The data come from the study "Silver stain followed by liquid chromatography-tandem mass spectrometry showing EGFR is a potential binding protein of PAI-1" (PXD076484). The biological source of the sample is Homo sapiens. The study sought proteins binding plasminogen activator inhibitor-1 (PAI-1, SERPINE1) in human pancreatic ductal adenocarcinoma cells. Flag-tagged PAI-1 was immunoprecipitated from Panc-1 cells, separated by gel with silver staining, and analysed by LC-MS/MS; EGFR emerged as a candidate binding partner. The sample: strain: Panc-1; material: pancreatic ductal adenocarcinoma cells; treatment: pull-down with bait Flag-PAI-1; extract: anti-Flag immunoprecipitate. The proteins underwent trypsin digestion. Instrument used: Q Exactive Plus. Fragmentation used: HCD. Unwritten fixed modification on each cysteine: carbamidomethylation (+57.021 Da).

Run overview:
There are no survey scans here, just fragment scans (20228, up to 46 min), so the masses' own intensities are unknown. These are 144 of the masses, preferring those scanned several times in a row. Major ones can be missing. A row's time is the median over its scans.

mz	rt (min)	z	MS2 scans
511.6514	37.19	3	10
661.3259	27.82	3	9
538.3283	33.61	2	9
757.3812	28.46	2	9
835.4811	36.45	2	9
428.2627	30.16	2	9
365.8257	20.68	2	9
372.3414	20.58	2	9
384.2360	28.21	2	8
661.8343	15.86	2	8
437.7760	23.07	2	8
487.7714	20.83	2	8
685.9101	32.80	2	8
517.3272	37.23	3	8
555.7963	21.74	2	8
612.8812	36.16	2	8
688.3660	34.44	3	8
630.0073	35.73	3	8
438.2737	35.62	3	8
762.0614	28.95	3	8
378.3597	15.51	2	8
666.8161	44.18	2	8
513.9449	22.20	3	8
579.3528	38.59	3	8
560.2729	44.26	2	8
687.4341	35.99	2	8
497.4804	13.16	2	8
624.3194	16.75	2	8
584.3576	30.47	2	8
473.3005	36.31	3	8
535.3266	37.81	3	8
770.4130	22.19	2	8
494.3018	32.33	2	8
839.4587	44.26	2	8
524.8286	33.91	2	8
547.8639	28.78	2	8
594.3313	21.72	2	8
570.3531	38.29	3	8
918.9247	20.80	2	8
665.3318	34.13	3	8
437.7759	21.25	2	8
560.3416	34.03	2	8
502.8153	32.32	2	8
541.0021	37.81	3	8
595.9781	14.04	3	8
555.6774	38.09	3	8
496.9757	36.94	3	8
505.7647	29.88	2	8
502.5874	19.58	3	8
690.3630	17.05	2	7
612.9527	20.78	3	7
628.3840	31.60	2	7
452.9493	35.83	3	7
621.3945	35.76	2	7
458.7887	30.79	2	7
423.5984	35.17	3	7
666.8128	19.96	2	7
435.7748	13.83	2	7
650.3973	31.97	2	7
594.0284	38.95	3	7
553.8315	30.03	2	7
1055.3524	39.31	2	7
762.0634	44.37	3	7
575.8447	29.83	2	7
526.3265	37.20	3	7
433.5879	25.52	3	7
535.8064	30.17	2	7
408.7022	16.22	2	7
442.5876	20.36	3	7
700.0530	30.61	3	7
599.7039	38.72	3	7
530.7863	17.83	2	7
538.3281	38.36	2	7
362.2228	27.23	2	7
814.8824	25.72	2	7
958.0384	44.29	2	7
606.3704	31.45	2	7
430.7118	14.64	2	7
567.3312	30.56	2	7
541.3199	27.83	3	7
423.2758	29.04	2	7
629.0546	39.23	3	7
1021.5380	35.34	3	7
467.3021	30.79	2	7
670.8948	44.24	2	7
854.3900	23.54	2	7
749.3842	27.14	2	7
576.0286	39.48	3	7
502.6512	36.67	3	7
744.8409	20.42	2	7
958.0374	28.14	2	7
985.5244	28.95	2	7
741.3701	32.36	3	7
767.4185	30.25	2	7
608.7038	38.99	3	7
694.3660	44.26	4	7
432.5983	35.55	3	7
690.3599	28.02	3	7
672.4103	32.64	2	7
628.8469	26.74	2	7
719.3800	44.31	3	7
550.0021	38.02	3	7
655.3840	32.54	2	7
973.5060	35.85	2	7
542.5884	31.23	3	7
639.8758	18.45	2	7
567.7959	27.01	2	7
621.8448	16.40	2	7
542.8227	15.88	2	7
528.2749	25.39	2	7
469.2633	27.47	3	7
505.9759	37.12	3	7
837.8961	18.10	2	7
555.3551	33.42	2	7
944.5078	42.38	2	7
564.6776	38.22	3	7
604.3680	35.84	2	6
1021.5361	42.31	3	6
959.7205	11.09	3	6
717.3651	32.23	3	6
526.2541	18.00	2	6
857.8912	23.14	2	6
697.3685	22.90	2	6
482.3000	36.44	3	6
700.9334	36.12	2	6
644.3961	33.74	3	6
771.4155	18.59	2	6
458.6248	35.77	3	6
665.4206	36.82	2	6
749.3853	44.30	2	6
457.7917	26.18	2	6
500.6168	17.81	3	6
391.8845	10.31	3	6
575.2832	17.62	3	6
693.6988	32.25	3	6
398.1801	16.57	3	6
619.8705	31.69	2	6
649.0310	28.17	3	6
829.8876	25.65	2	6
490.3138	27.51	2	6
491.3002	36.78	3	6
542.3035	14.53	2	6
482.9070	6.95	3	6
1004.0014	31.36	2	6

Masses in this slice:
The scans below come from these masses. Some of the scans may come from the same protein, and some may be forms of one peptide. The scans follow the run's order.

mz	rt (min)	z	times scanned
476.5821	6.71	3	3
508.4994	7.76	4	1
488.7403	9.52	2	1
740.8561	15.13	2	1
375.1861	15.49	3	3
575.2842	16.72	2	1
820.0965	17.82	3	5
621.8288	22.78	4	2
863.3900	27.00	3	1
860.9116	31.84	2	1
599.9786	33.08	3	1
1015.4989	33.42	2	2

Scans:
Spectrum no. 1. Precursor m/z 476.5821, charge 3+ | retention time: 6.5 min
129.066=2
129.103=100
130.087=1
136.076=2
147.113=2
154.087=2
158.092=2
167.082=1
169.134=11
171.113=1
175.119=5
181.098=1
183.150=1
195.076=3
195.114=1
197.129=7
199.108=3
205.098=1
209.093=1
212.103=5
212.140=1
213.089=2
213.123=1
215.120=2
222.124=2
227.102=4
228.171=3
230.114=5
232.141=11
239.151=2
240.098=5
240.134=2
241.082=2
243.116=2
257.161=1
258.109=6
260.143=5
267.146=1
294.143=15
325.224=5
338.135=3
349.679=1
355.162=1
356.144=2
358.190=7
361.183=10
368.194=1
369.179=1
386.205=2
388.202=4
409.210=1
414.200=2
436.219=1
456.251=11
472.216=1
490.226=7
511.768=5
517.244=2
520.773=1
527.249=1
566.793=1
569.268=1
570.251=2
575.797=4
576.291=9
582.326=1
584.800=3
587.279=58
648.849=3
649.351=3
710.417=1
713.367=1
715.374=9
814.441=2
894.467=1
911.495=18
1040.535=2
Annotation: 175.119 = y1 +R | 232.141 = y2 +G | 361.183 = y3 +E | 181.098 = y3^2+ | 490.226 = y4 +E | 587.279 = y5 +P | 294.143 = y5^2+ | 715.374 = y6 +K | 358.190 = y6^2+ | 814.441 = y7 +V | 911.495 = y8 +P | 456.251 = y8^2+ | 1040.535 = y9 +E | 520.773 = y9^2+ | 584.800 = y10^2+ +Q | 648.849 = y11^2+ +K | 260.143 = b2 +MK | 388.202 = b3 +Q | 517.244 = b4 +E | 713.367 = b6 +PV | 158.092 = y1-NH3 | 472.216 = y4-H2O | 569.268 = y5-H2O | 570.251 = y5-NH3 | 349.679 = y6-NH3^2+ | 894.467 = y8-NH3 | 511.768 = y9-H2O^2+ | 575.797 = y10-H2O^2+ | 576.291 = y10-NH3^2+ | 243.116 = b2-NH3 | 169.134 = internal-PV-CO | 197.129 = internal-PV | 199.108 = internal-EP-CO | 209.093 = internal-EP-H2O | 227.102 = internal-EP | 228.171 = internal-VK | 230.114 = internal-QE-CO | 240.098 = internal-QE-H2O | 257.161 = internal-KQ | 258.109 = internal-QE | 325.224 = internal-PVK | 338.135 = internal-PEE-H2O | 355.162 = internal-QEP | 356.144 = internal-PEE | 368.194 = internal-KQE-H2O | 386.205 = internal-KQE | 649.351 = y11^2+ 13C
Best match: MKQEPVKPEEGR - almost certain

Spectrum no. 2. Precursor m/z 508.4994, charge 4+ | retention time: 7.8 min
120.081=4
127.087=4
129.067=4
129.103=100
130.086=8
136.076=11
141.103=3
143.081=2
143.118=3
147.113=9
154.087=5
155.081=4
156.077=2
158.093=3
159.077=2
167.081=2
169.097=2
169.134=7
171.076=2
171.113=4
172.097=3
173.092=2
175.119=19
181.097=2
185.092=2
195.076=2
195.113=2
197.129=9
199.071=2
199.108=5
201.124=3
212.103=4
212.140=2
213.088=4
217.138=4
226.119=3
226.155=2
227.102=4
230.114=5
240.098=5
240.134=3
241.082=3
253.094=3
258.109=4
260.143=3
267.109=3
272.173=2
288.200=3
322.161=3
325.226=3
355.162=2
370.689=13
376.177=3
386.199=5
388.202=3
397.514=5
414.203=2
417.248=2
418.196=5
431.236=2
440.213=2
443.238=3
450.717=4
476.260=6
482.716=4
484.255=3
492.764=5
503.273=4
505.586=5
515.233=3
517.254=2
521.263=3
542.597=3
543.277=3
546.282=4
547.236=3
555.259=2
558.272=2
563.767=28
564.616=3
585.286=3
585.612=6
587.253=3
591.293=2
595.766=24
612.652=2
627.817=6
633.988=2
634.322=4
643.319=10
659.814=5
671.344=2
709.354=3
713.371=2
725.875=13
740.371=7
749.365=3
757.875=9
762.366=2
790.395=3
Against scan 1, this peptide measures about 603.24 Da heavier. Shared peaks include that scan's b2, b3, b6 and y1. Moved by the same mass, divided by the ion's charge: scan 1's y3^2+ to 482.716 (y8^2+ here), y5^2+ to 595.766 (y10^2+ here), y6^2+ to 659.814 (y11^2+ here), y8^2+ to 757.875 (y13^2+ here).
Annotation: 175.119 = y1 +R | 418.196 = y7^2+ | 482.716 = y8^2+ +E | 547.236 = y9^2+ +E | 595.766 = y10^2+ +P | 397.514 = y10^3+ | 659.814 = y11^2+ +K | 440.213 = y11^3+ | 709.354 = y12^2+ +V | 757.875 = y13^2+ +P | 505.586 = y13^3+ | 591.293 = y15^3+ +QE | 633.988 = y16^3+ +K | 260.143 = b2 +MK | 388.202 = b3 +Q | 713.371 = b6 +EPV | 158.093 = y1-NH3 | 443.238 = y4-CH4SO | 386.199 = y7-CH4SO^2+ | 450.717 = y8-CH4SO^2+ | 563.767 = y10-CH4SO^2+ | 587.253 = y10-NH3^2+ | 627.817 = y11-CH4SO^2+ | 725.875 = y13-CH4SO^2+ | 749.365 = y13-NH3^2+ | 634.322 = y16^3+ 13C
Best match: MKQEPVKPEEGRDM[Oxidation]ANR - almost certain

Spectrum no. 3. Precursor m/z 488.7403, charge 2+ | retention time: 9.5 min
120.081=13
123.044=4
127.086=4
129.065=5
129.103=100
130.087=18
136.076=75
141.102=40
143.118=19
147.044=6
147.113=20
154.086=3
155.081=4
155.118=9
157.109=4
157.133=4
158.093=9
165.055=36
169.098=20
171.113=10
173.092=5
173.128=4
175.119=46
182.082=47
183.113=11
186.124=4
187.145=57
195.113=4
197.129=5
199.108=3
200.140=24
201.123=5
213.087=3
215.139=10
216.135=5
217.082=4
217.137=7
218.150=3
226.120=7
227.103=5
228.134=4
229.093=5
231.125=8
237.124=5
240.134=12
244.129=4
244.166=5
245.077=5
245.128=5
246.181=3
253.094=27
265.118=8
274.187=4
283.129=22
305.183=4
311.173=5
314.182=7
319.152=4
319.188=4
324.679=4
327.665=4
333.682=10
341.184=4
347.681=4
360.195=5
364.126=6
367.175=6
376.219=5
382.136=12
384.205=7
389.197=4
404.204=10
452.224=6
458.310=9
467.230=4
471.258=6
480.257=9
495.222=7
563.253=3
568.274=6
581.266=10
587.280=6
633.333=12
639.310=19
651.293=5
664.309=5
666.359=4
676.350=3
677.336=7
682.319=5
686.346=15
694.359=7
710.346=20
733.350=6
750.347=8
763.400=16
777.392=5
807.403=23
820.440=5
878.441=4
Annotation: 182.082 = y1 +Y | 283.129 = y2 +T | 200.140 = b2 +AK | 452.224 = b4 +HD | 581.266 = b5 +E | 694.359 = b6 +L | 347.681 = b6^2+ | 265.118 = y2-H2O | 183.113 = b2-NH3 | 319.188 = b3-H2O | 563.253 = b5-H2O | 676.350 = b6-H2O | 677.336 = b6-NH3 | 777.392 = b7-H2O | 389.197 = b7-H2O^2+ | 666.359 = a6 | 364.126 = internal-HDE-H2O | 382.136 = internal-HDE | 495.222 = internal-HDEL | 136.076 = imm(Y)
Best match: AKHDELTY - almost certain

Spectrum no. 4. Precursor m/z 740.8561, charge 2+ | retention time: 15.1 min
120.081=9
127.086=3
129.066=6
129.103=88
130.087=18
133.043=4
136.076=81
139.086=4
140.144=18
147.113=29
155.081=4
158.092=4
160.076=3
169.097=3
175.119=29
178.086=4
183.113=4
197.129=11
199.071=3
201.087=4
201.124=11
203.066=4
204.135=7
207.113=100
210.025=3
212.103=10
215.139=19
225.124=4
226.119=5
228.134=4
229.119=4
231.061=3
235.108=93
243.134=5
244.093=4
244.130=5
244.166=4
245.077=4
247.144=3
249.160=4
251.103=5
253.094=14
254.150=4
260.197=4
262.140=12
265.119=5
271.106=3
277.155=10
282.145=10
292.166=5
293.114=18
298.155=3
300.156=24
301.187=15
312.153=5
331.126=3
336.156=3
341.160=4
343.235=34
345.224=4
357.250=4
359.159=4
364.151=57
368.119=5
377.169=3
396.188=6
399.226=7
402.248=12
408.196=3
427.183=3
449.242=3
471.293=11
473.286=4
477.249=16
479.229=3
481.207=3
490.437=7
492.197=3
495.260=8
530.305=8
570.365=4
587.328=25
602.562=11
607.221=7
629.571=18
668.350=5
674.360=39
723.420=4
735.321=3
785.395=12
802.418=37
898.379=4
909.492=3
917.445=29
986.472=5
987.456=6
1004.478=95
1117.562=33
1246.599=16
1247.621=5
Annotation: 175.119 = y1 +R | 345.224 = y3 +GL | 402.248 = y4 +G | 473.286 = y5 +A | 530.305 = y6 +G | 587.328 = y7 +G | 674.360 = y8 +S | 802.418 = y9 +Q | 917.445 = y10 +D | 1004.478 = y11 +S | 1117.562 = y12 +I | 1246.599 = y13 +E | 235.108 = b2 +AY | 364.151 = b3 +E | 158.092 = y1-NH3 | 785.395 = y9-NH3 | 986.472 = y11-H2O | 987.456 = y11-NH3 | 207.113 = a2 | 336.156 = a3 | 129.066 = internal-GA | 183.113 = internal-IS-H2O | 201.124 = internal-IS | 203.066 = internal-SD | 215.139 = internal-EI-CO | 225.124 = internal-EI-H2O | 228.134 = internal-GGL | 243.134 = internal-EI | 244.093 = internal-DQ | 265.119 = internal-YE-CO | 293.114 = internal-YE | 331.126 = internal-SDQ | 136.076 = imm(Y)
Best match: AYEISDQSGGAGGLR - almost certain

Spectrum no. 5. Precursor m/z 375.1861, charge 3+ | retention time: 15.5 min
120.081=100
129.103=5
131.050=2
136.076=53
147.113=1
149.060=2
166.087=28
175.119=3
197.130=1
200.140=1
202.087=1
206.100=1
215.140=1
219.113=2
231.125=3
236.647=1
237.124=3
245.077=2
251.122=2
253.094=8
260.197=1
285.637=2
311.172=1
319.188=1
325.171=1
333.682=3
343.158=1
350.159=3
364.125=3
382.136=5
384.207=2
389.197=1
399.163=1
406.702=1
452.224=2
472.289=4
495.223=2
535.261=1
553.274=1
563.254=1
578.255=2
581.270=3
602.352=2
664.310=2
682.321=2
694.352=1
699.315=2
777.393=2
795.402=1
Against scan 3, the neutral mass is about 147.07 Da heavier. The peaks in common include that scan's b2, b4, b5 and b6.
Annotation: 166.087 = y1 +F | 200.140 = b2 +AK | 452.224 = b4 +HD | 581.270 = b5 +E | 694.352 = b6 +L | 795.402 = b7 +T | 319.188 = b3-H2O | 563.254 = b5-H2O | 777.393 = b7-H2O | 389.197 = b7-H2O^2+ | 553.274 = a5 | 197.130 = internal-LT-H2O | 215.140 = internal-LT | 245.077 = internal-DE | 253.094 = internal-HD | 364.125 = internal-HDE-H2O | 382.136 = internal-HDE | 495.223 = internal-HDEL | 120.081 = imm(F) | 136.076 = imm(Y)
Best match: AKHDELTYF - almost certain

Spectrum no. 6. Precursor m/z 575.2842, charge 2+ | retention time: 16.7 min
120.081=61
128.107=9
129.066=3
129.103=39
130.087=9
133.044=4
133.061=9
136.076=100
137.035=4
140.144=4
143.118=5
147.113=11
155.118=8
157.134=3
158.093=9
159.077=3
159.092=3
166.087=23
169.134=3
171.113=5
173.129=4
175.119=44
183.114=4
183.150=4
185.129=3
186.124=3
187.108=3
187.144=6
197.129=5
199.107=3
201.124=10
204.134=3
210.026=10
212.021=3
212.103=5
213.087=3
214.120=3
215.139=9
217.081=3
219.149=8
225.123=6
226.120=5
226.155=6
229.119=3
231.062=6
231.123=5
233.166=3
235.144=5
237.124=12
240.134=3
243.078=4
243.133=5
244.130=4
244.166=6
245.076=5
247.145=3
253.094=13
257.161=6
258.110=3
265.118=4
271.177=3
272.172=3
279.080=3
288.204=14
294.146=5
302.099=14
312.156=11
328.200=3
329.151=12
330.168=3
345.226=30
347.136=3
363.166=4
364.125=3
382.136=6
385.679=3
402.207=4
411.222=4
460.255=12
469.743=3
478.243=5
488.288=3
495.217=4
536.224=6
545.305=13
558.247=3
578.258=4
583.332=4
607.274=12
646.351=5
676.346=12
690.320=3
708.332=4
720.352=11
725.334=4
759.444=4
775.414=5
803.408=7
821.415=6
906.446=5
Annotation: 166.087 = y1 +F | 329.151 = y2 +Y | 226.155 = b2 +[Delta:H(2)C(2)]-AK | 478.243 = b4 +HD | 821.415 = b7 +ELT | 803.408 = b7-H2O | 402.207 = b7-H2O^2+ | 364.125 = internal-HDE-H2O | 382.136 = internal-HDE | 495.217 = internal-HDEL | 120.081 = imm(F) | 136.076 = imm(Y)
Best match: [Delta:H(2)C(2)]-AKHDELTYF - about even

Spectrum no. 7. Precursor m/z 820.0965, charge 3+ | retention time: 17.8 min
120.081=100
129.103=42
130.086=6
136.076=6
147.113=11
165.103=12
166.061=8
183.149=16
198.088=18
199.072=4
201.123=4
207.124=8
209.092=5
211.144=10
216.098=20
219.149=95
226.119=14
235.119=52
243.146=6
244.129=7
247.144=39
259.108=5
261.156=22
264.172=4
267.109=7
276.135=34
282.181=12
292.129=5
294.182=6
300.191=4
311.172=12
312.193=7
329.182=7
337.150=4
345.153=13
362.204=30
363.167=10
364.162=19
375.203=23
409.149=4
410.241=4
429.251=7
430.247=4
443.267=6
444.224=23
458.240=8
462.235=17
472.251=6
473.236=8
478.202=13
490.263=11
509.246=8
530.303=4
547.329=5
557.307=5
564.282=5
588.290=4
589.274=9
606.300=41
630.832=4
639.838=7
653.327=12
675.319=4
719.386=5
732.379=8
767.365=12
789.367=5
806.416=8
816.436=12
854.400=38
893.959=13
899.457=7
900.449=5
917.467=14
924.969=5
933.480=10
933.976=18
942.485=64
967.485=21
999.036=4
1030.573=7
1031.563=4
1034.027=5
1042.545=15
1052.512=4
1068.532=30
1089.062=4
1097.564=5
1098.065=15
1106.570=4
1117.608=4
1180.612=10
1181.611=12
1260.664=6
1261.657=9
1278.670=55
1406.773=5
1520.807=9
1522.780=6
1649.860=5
Annotation: 147.113 = y1 +K | 261.156 = y2 +N | 362.204 = y3 +T | 490.263 = y4 +Q | 653.327 = y5 +Y | 767.365 = y6 +N | 854.400 = y7 +S | 967.485 = y8 +L | 1068.532 = y9 +T | 1181.611 = y10 +L | 1278.670 = y11 +P | 639.838 = y11^2+ | 1406.773 = y12 +K | 1520.807 = y13 +N | 1649.860 = y14 +E | 893.959 = y15^2+ +H | 942.485 = y16^2+ +P | 999.036 = y17^2+ +L | 1042.545 = y18^2+ +S | 1106.570 = y19^2+ +Q | 247.144 = b2 +VF | 375.203 = b3 +Q | 462.235 = b4 +S | 1052.512 = b9 | 1180.612 = b10 +K | 129.103 = y1-H2O | 130.086 = y1-NH3 | 243.146 = y2-H2O | 244.129 = y2-NH3 | 472.251 = y4-H2O | 473.236 = y4-NH3 | 1260.664 = y11-H2O | 933.480 = y16-H2O^2+ | 933.976 = y16-NH3^2+ | 1034.027 = y18-NH3^2+ | 1097.564 = y19-H2O^2+ | 1098.065 = y19-NH3^2+ | 444.224 = b4-H2O | 557.307 = b5-H2O | 219.149 = a2 | 183.149 = internal-LP-CO | 198.088 = internal-QS-H2O | 201.123 = internal-SL | 207.124 = internal-PH-CO | 211.144 = internal-LP | 216.098 = internal-QS | 235.119 = internal-PH | 267.109 = internal-HE | 276.135 = internal-FQ | 292.129 = internal-YQ | 294.182 = internal-PLT-H2O | 311.172 = internal-QSL-H2O | 312.193 = internal-PLT | 329.182 = internal-QSL | 345.153 = internal-FQS-H2O | 363.167 = internal-FQS | 364.162 = internal-PHE | 478.202 = internal-PHEN | 509.246 = internal-HENK | 606.300 = internal-PHENK | 120.081 = imm(F) | 136.076 = imm(Y)
Best match: VFQSLPHENKPLTLSNYQTNK - almost certain

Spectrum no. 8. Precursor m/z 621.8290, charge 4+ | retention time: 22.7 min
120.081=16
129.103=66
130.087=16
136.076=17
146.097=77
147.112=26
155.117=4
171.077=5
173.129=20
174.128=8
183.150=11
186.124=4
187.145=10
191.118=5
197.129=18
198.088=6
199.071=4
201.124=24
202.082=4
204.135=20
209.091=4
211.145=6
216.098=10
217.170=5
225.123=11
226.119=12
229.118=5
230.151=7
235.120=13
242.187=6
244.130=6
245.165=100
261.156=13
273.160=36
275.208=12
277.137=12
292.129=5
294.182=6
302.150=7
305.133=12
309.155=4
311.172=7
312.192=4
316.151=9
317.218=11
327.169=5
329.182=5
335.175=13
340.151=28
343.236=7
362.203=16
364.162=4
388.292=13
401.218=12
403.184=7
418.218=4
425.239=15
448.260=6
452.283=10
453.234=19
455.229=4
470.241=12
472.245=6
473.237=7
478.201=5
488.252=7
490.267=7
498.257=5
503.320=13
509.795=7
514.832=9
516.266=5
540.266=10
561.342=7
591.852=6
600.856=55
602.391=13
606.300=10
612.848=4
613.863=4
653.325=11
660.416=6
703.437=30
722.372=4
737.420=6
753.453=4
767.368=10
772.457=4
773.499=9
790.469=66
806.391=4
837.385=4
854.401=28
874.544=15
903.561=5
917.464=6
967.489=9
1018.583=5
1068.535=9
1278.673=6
Compared with scan 7, this peptide measures about 26.02 Da heavier. Shared peaks include that scan's y3, y4, y5, y6, y7, y8, y9 and y11. Moved by the same mass: that scan's b2 to 273.160, b3 to 401.218, b4 to 488.252.
Annotation: 147.112 = y1 +K | 261.156 = y2 +N | 362.203 = y3 +T | 490.267 = y4 +Q | 653.325 = y5 +Y | 327.169 = y5^2+ | 767.368 = y6 +N | 854.401 = y7 +S | 967.489 = y8 +L | 1068.535 = y9 +T | 1278.673 = y11 +PL | 273.160 = b2 +[Delta:H(2)C(2)]-VF | 401.218 = b3 +Q | 488.252 = b4 +S | 129.103 = y1-H2O | 130.087 = y1-NH3 | 244.130 = y2-NH3 | 473.237 = y4-NH3 | 837.385 = y7-NH3 | 470.241 = b4-H2O | 245.165 = a2 | 294.182 = internal-PLT-H2O | 311.172 = internal-QSL-H2O | 312.192 = internal-PLT | 329.182 = internal-QSL | 364.162 = internal-PHE | 606.300 = internal-PHENK | 120.081 = imm(F) | 136.076 = imm(Y)
Best match: [Delta:H(2)C(2)]-VFQSLPHENKPLTLSNYQTNK - highly likely

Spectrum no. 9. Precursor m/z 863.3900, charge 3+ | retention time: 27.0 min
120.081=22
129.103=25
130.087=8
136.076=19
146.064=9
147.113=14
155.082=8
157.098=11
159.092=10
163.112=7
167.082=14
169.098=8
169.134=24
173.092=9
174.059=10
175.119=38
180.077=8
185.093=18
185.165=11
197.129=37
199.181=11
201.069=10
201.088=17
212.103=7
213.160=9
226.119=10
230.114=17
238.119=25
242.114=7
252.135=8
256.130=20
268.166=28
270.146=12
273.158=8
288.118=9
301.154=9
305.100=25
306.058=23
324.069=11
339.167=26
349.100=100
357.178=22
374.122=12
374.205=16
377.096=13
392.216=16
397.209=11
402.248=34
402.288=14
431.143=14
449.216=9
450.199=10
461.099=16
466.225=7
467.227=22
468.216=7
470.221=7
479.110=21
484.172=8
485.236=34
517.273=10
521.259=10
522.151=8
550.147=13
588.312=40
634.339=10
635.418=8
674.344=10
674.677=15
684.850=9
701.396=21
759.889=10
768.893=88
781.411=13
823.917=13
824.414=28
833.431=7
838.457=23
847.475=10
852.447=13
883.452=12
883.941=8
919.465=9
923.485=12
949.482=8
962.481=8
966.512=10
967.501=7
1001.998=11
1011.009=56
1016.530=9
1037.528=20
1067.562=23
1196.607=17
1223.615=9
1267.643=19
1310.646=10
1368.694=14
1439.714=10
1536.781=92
Annotation: 175.119 = y1 +R | 402.248 = y3 +QV | 517.273 = y4 +D | 588.312 = y5 +A | 701.396 = y6 +I | 838.457 = y7 +H | 966.512 = y8 +Q | 1067.562 = y9 +T | 1196.607 = y10 +E | 1267.643 = y11 +A | 1368.694 = y12 +T | 684.850 = y12^2+ | 1439.714 = y13 +A | 1536.781 = y14 +P | 768.893 = y14^2+ | 883.452 = y16^2+ +TQ | 962.481 = y18^2+ +SA | 1011.009 = y19^2+ +P | 949.482 = y8-NH3 | 759.889 = y14-H2O^2+ | 823.917 = y15-H2O^2+ | 824.414 = y15-NH3^2+ | 1001.998 = y19-H2O^2+ | 1037.528 = y20-H2O^2+ | 226.119 = internal-GAP | 238.119 = internal-APS-H2O | 252.135 = internal-PAT-H2O | 256.130 = internal-APS | 270.146 = internal-PAT | 357.178 = internal-PSAT | 485.236 = internal-PSATQ
Best match: MM[Oxidation]CGAPSATQPATAETQHIADQVR with an M+1 precursor - about even; else M[Oxidation]MCGAPSATQPATAETQHIADQVR with an M+1 precursor - about even
The peaks do not settle the modification site.

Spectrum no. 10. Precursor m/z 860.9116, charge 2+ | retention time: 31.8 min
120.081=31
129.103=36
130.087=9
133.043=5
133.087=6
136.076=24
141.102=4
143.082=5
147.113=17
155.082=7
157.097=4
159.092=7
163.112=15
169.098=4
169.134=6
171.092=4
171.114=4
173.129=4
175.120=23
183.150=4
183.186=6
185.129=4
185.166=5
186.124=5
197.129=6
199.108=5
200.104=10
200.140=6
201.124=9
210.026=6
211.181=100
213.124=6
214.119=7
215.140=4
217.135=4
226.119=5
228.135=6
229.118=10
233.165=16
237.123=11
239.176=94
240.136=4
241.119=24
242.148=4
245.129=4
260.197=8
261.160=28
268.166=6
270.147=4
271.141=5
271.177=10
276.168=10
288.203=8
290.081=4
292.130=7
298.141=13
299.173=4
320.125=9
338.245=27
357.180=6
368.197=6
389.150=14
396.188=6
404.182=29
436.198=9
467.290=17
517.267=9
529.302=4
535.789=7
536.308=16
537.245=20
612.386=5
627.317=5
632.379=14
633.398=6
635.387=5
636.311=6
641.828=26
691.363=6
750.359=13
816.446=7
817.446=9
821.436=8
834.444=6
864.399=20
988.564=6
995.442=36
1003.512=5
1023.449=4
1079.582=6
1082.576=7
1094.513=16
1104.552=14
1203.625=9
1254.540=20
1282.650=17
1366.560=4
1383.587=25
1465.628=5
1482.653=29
Annotation: 175.120 = y1 +R | 276.168 = y2 +T | 436.198 = y3 +C | 537.245 = y4 +T | 636.311 = y5 +V | 750.359 = y6 +N | 864.399 = y7 +N | 995.442 = y8 +M | 1094.513 = y9 +V | 1254.540 = y10 +C | 1383.587 = y11 +E | 1482.653 = y12 +V | 239.176 = b2 +[Delta:H(2)C(2)]-LV | 338.245 = b3 +V | 467.290 = b4 +E | 627.317 = b5 +C | 1366.560 = y11-NH3 | 1465.628 = y12-NH3 | 211.181 = a2 | 389.150 = internal-VEC | 133.043 = imm(C(cam))
Best match: [Delta:H(2)C(2)]-LVVECVMNNVTCTR - highly likely

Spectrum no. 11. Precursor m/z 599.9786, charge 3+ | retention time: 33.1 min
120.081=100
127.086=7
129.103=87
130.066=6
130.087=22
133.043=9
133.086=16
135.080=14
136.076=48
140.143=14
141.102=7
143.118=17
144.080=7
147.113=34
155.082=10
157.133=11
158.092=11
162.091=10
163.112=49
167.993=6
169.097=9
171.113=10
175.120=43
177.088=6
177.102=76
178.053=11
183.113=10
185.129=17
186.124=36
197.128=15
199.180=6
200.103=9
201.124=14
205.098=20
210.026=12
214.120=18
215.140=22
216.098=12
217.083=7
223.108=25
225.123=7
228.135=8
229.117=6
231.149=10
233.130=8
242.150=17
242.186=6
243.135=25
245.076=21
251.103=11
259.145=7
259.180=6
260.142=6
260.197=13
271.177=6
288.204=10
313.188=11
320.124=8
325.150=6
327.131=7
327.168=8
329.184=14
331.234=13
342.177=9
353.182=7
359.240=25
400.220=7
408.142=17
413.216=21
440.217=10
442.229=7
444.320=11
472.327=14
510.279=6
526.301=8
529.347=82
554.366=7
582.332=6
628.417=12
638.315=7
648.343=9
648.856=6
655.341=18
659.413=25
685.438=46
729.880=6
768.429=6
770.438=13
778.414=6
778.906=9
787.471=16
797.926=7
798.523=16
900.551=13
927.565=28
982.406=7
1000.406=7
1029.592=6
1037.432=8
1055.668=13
Annotation: 175.120 = y1 +R | 288.204 = y2 +L | 359.240 = y3 +A | 472.327 = y4 +I | 529.347 = y5 +G | 628.417 = y6 +V | 685.438 = y7 +G | 798.523 = y8 +L | 927.565 = y9 +E | 1055.668 = y10 +K | 205.098 = b2 +GF | 320.124 = b3 +D | 1000.406 = b8 | 158.092 = y1-NH3 | 271.177 = y2-NH3 | 982.406 = b8-H2O | 177.102 = a2 | 242.150 = internal-GIA | 408.142 = internal-DEY | 120.081 = imm(F) | 136.076 = imm(Y)
Best match: GFDEYMKELGVGIALR - almost certain
Probable co-eluting peptide: NVQALEIELQSQLALK, 3+, precursor 599.68. Ions: 147.113 = y1 | 214.120 = b2 | 260.197 = y2 | 331.234 = y3 | 342.177 = b3 | 413.216 = b4 | 444.320 = y4 | 526.301 = b5 | 655.341 = b6 | 659.413 = y6 | 768.429 = b7 | 787.471 = y7 | 900.551 = y8 | 1029.592 = y9

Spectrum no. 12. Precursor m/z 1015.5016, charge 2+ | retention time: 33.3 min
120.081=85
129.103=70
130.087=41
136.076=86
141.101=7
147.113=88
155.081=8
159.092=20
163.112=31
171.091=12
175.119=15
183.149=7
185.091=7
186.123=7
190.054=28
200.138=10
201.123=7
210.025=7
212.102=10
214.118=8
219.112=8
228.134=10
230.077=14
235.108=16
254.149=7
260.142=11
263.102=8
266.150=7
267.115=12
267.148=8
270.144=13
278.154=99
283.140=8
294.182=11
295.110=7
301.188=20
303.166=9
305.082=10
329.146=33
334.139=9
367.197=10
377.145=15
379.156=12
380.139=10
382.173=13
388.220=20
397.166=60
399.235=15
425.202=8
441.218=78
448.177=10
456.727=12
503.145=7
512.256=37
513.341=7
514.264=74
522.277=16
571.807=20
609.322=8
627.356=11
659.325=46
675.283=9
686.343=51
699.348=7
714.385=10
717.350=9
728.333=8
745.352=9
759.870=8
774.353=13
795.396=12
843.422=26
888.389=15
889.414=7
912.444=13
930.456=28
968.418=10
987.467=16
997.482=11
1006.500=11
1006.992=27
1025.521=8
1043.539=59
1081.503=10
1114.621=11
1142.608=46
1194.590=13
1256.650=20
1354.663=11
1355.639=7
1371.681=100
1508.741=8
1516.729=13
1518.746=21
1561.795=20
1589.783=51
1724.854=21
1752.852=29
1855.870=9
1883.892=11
Annotation: 147.113 = y1 +K | 278.154 = y2 +M | 441.218 = y3 +Y | 512.256 = y4 +A | 659.325 = y5 +F | 774.353 = y6 +D | 888.389 = y7 +N | 987.467 = y8 +V | 1516.729 = y13 | 399.235 = b3 +RLE | 514.264 = b4 +D | 714.385 = b6 +LS | 843.422 = b7 +E | 930.456 = b8 +S | 1043.539 = b9 +I | 522.277 = b9^2+ | 1142.608 = b10 +V | 571.807 = b10^2+ | 1256.650 = b11 +N | 1371.681 = b12 +D | 686.343 = b12^2+ | 1518.746 = b13 +F | 759.870 = b13^2+ | 1589.783 = b14 +A | 795.396 = b14^2+ | 1752.852 = b15 +Y | 1883.892 = b16 +M | 129.103 = y1-H2O | 130.087 = y1-NH3 | 260.142 = y2-H2O | 1855.870 = y16-H2O | 912.444 = b8-H2O | 456.727 = b8-H2O^2+ | 1025.521 = b9-H2O | 1354.663 = b12-NH3 | 1114.621 = a10 | 1561.795 = a14 | 1724.854 = a15 | 1006.500 = p-H2O^2+ | 1006.992 = p-NH3^2+ | 186.123 = internal-VN-CO | 201.123 = internal-LS | 214.118 = internal-VN | 219.112 = internal-FA | 230.077 = internal-ND | 235.108 = internal-AY | 263.102 = internal-DF | 267.115 = internal-YM-CO | 295.110 = internal-YM | 329.146 = internal-VND | 334.139 = internal-DFA | 377.145 = internal-NDF | 120.081 = imm(F) | 136.076 = imm(Y)
Best match: RLEDLSESIVNDFAYMK - almost certain

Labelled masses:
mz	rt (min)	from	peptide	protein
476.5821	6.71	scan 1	MKQEPVKPEEGR	RHOA
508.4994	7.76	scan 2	MKQEPVKPEEGRDM[Oxidation]ANR	RHOA
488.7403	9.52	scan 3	AKHDELTY	CSTB
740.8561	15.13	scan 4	AYEISDQSGGAGGLR	TMED10
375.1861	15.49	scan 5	AKHDELTYF	CSTB
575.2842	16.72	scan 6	[Delta:H(2)C(2)]-AKHDELTYF (only a guess)	CSTB, if the peptide is right
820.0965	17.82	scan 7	VFQSLPHENKPLTLSNYQTNK	CSTB
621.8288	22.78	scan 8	[Delta:H(2)C(2)]-VFQSLPHENKPLTLSNYQTNK	CSTB
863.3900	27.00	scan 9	MM[Oxidation]CGAPSATQPATAETQHIADQVR with an M+1 precursor (site uncertain)	CSTB
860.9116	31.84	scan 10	[Delta:H(2)C(2)]-LVVECVMNNVTCTR	FABP5
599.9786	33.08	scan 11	GFDEYMKELGVGIALR	FABP5
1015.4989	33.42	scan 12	RLEDLSESIVNDFAYMK	TMED10

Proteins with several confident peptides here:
- Scans 1 and 2: 2 peptides of Transforming protein RhoA (RHOA, P61586). These scans cover residues 134-150 of its 193 residues.
- Scans 3, 5, 7, 8 and 9: 4 peptides of Cystatin-B (CSTB, P04080). These scans cover residues 1-24 and 69-98 of its 98 residues. Scan 6 may belong here too.
- Scans 4 and 12: 2 peptides of Transmembrane emp24 domain-containing protein 10 (TMED10, P49755). These scans cover residues 57-71 and 153-169 of its 219 residues.
- Scans 10 and 11: 2 peptides of Fatty acid-binding protein 5 (FABP5, Q01469). These scans cover residues 18-33 and 116-129 of its 135 residues.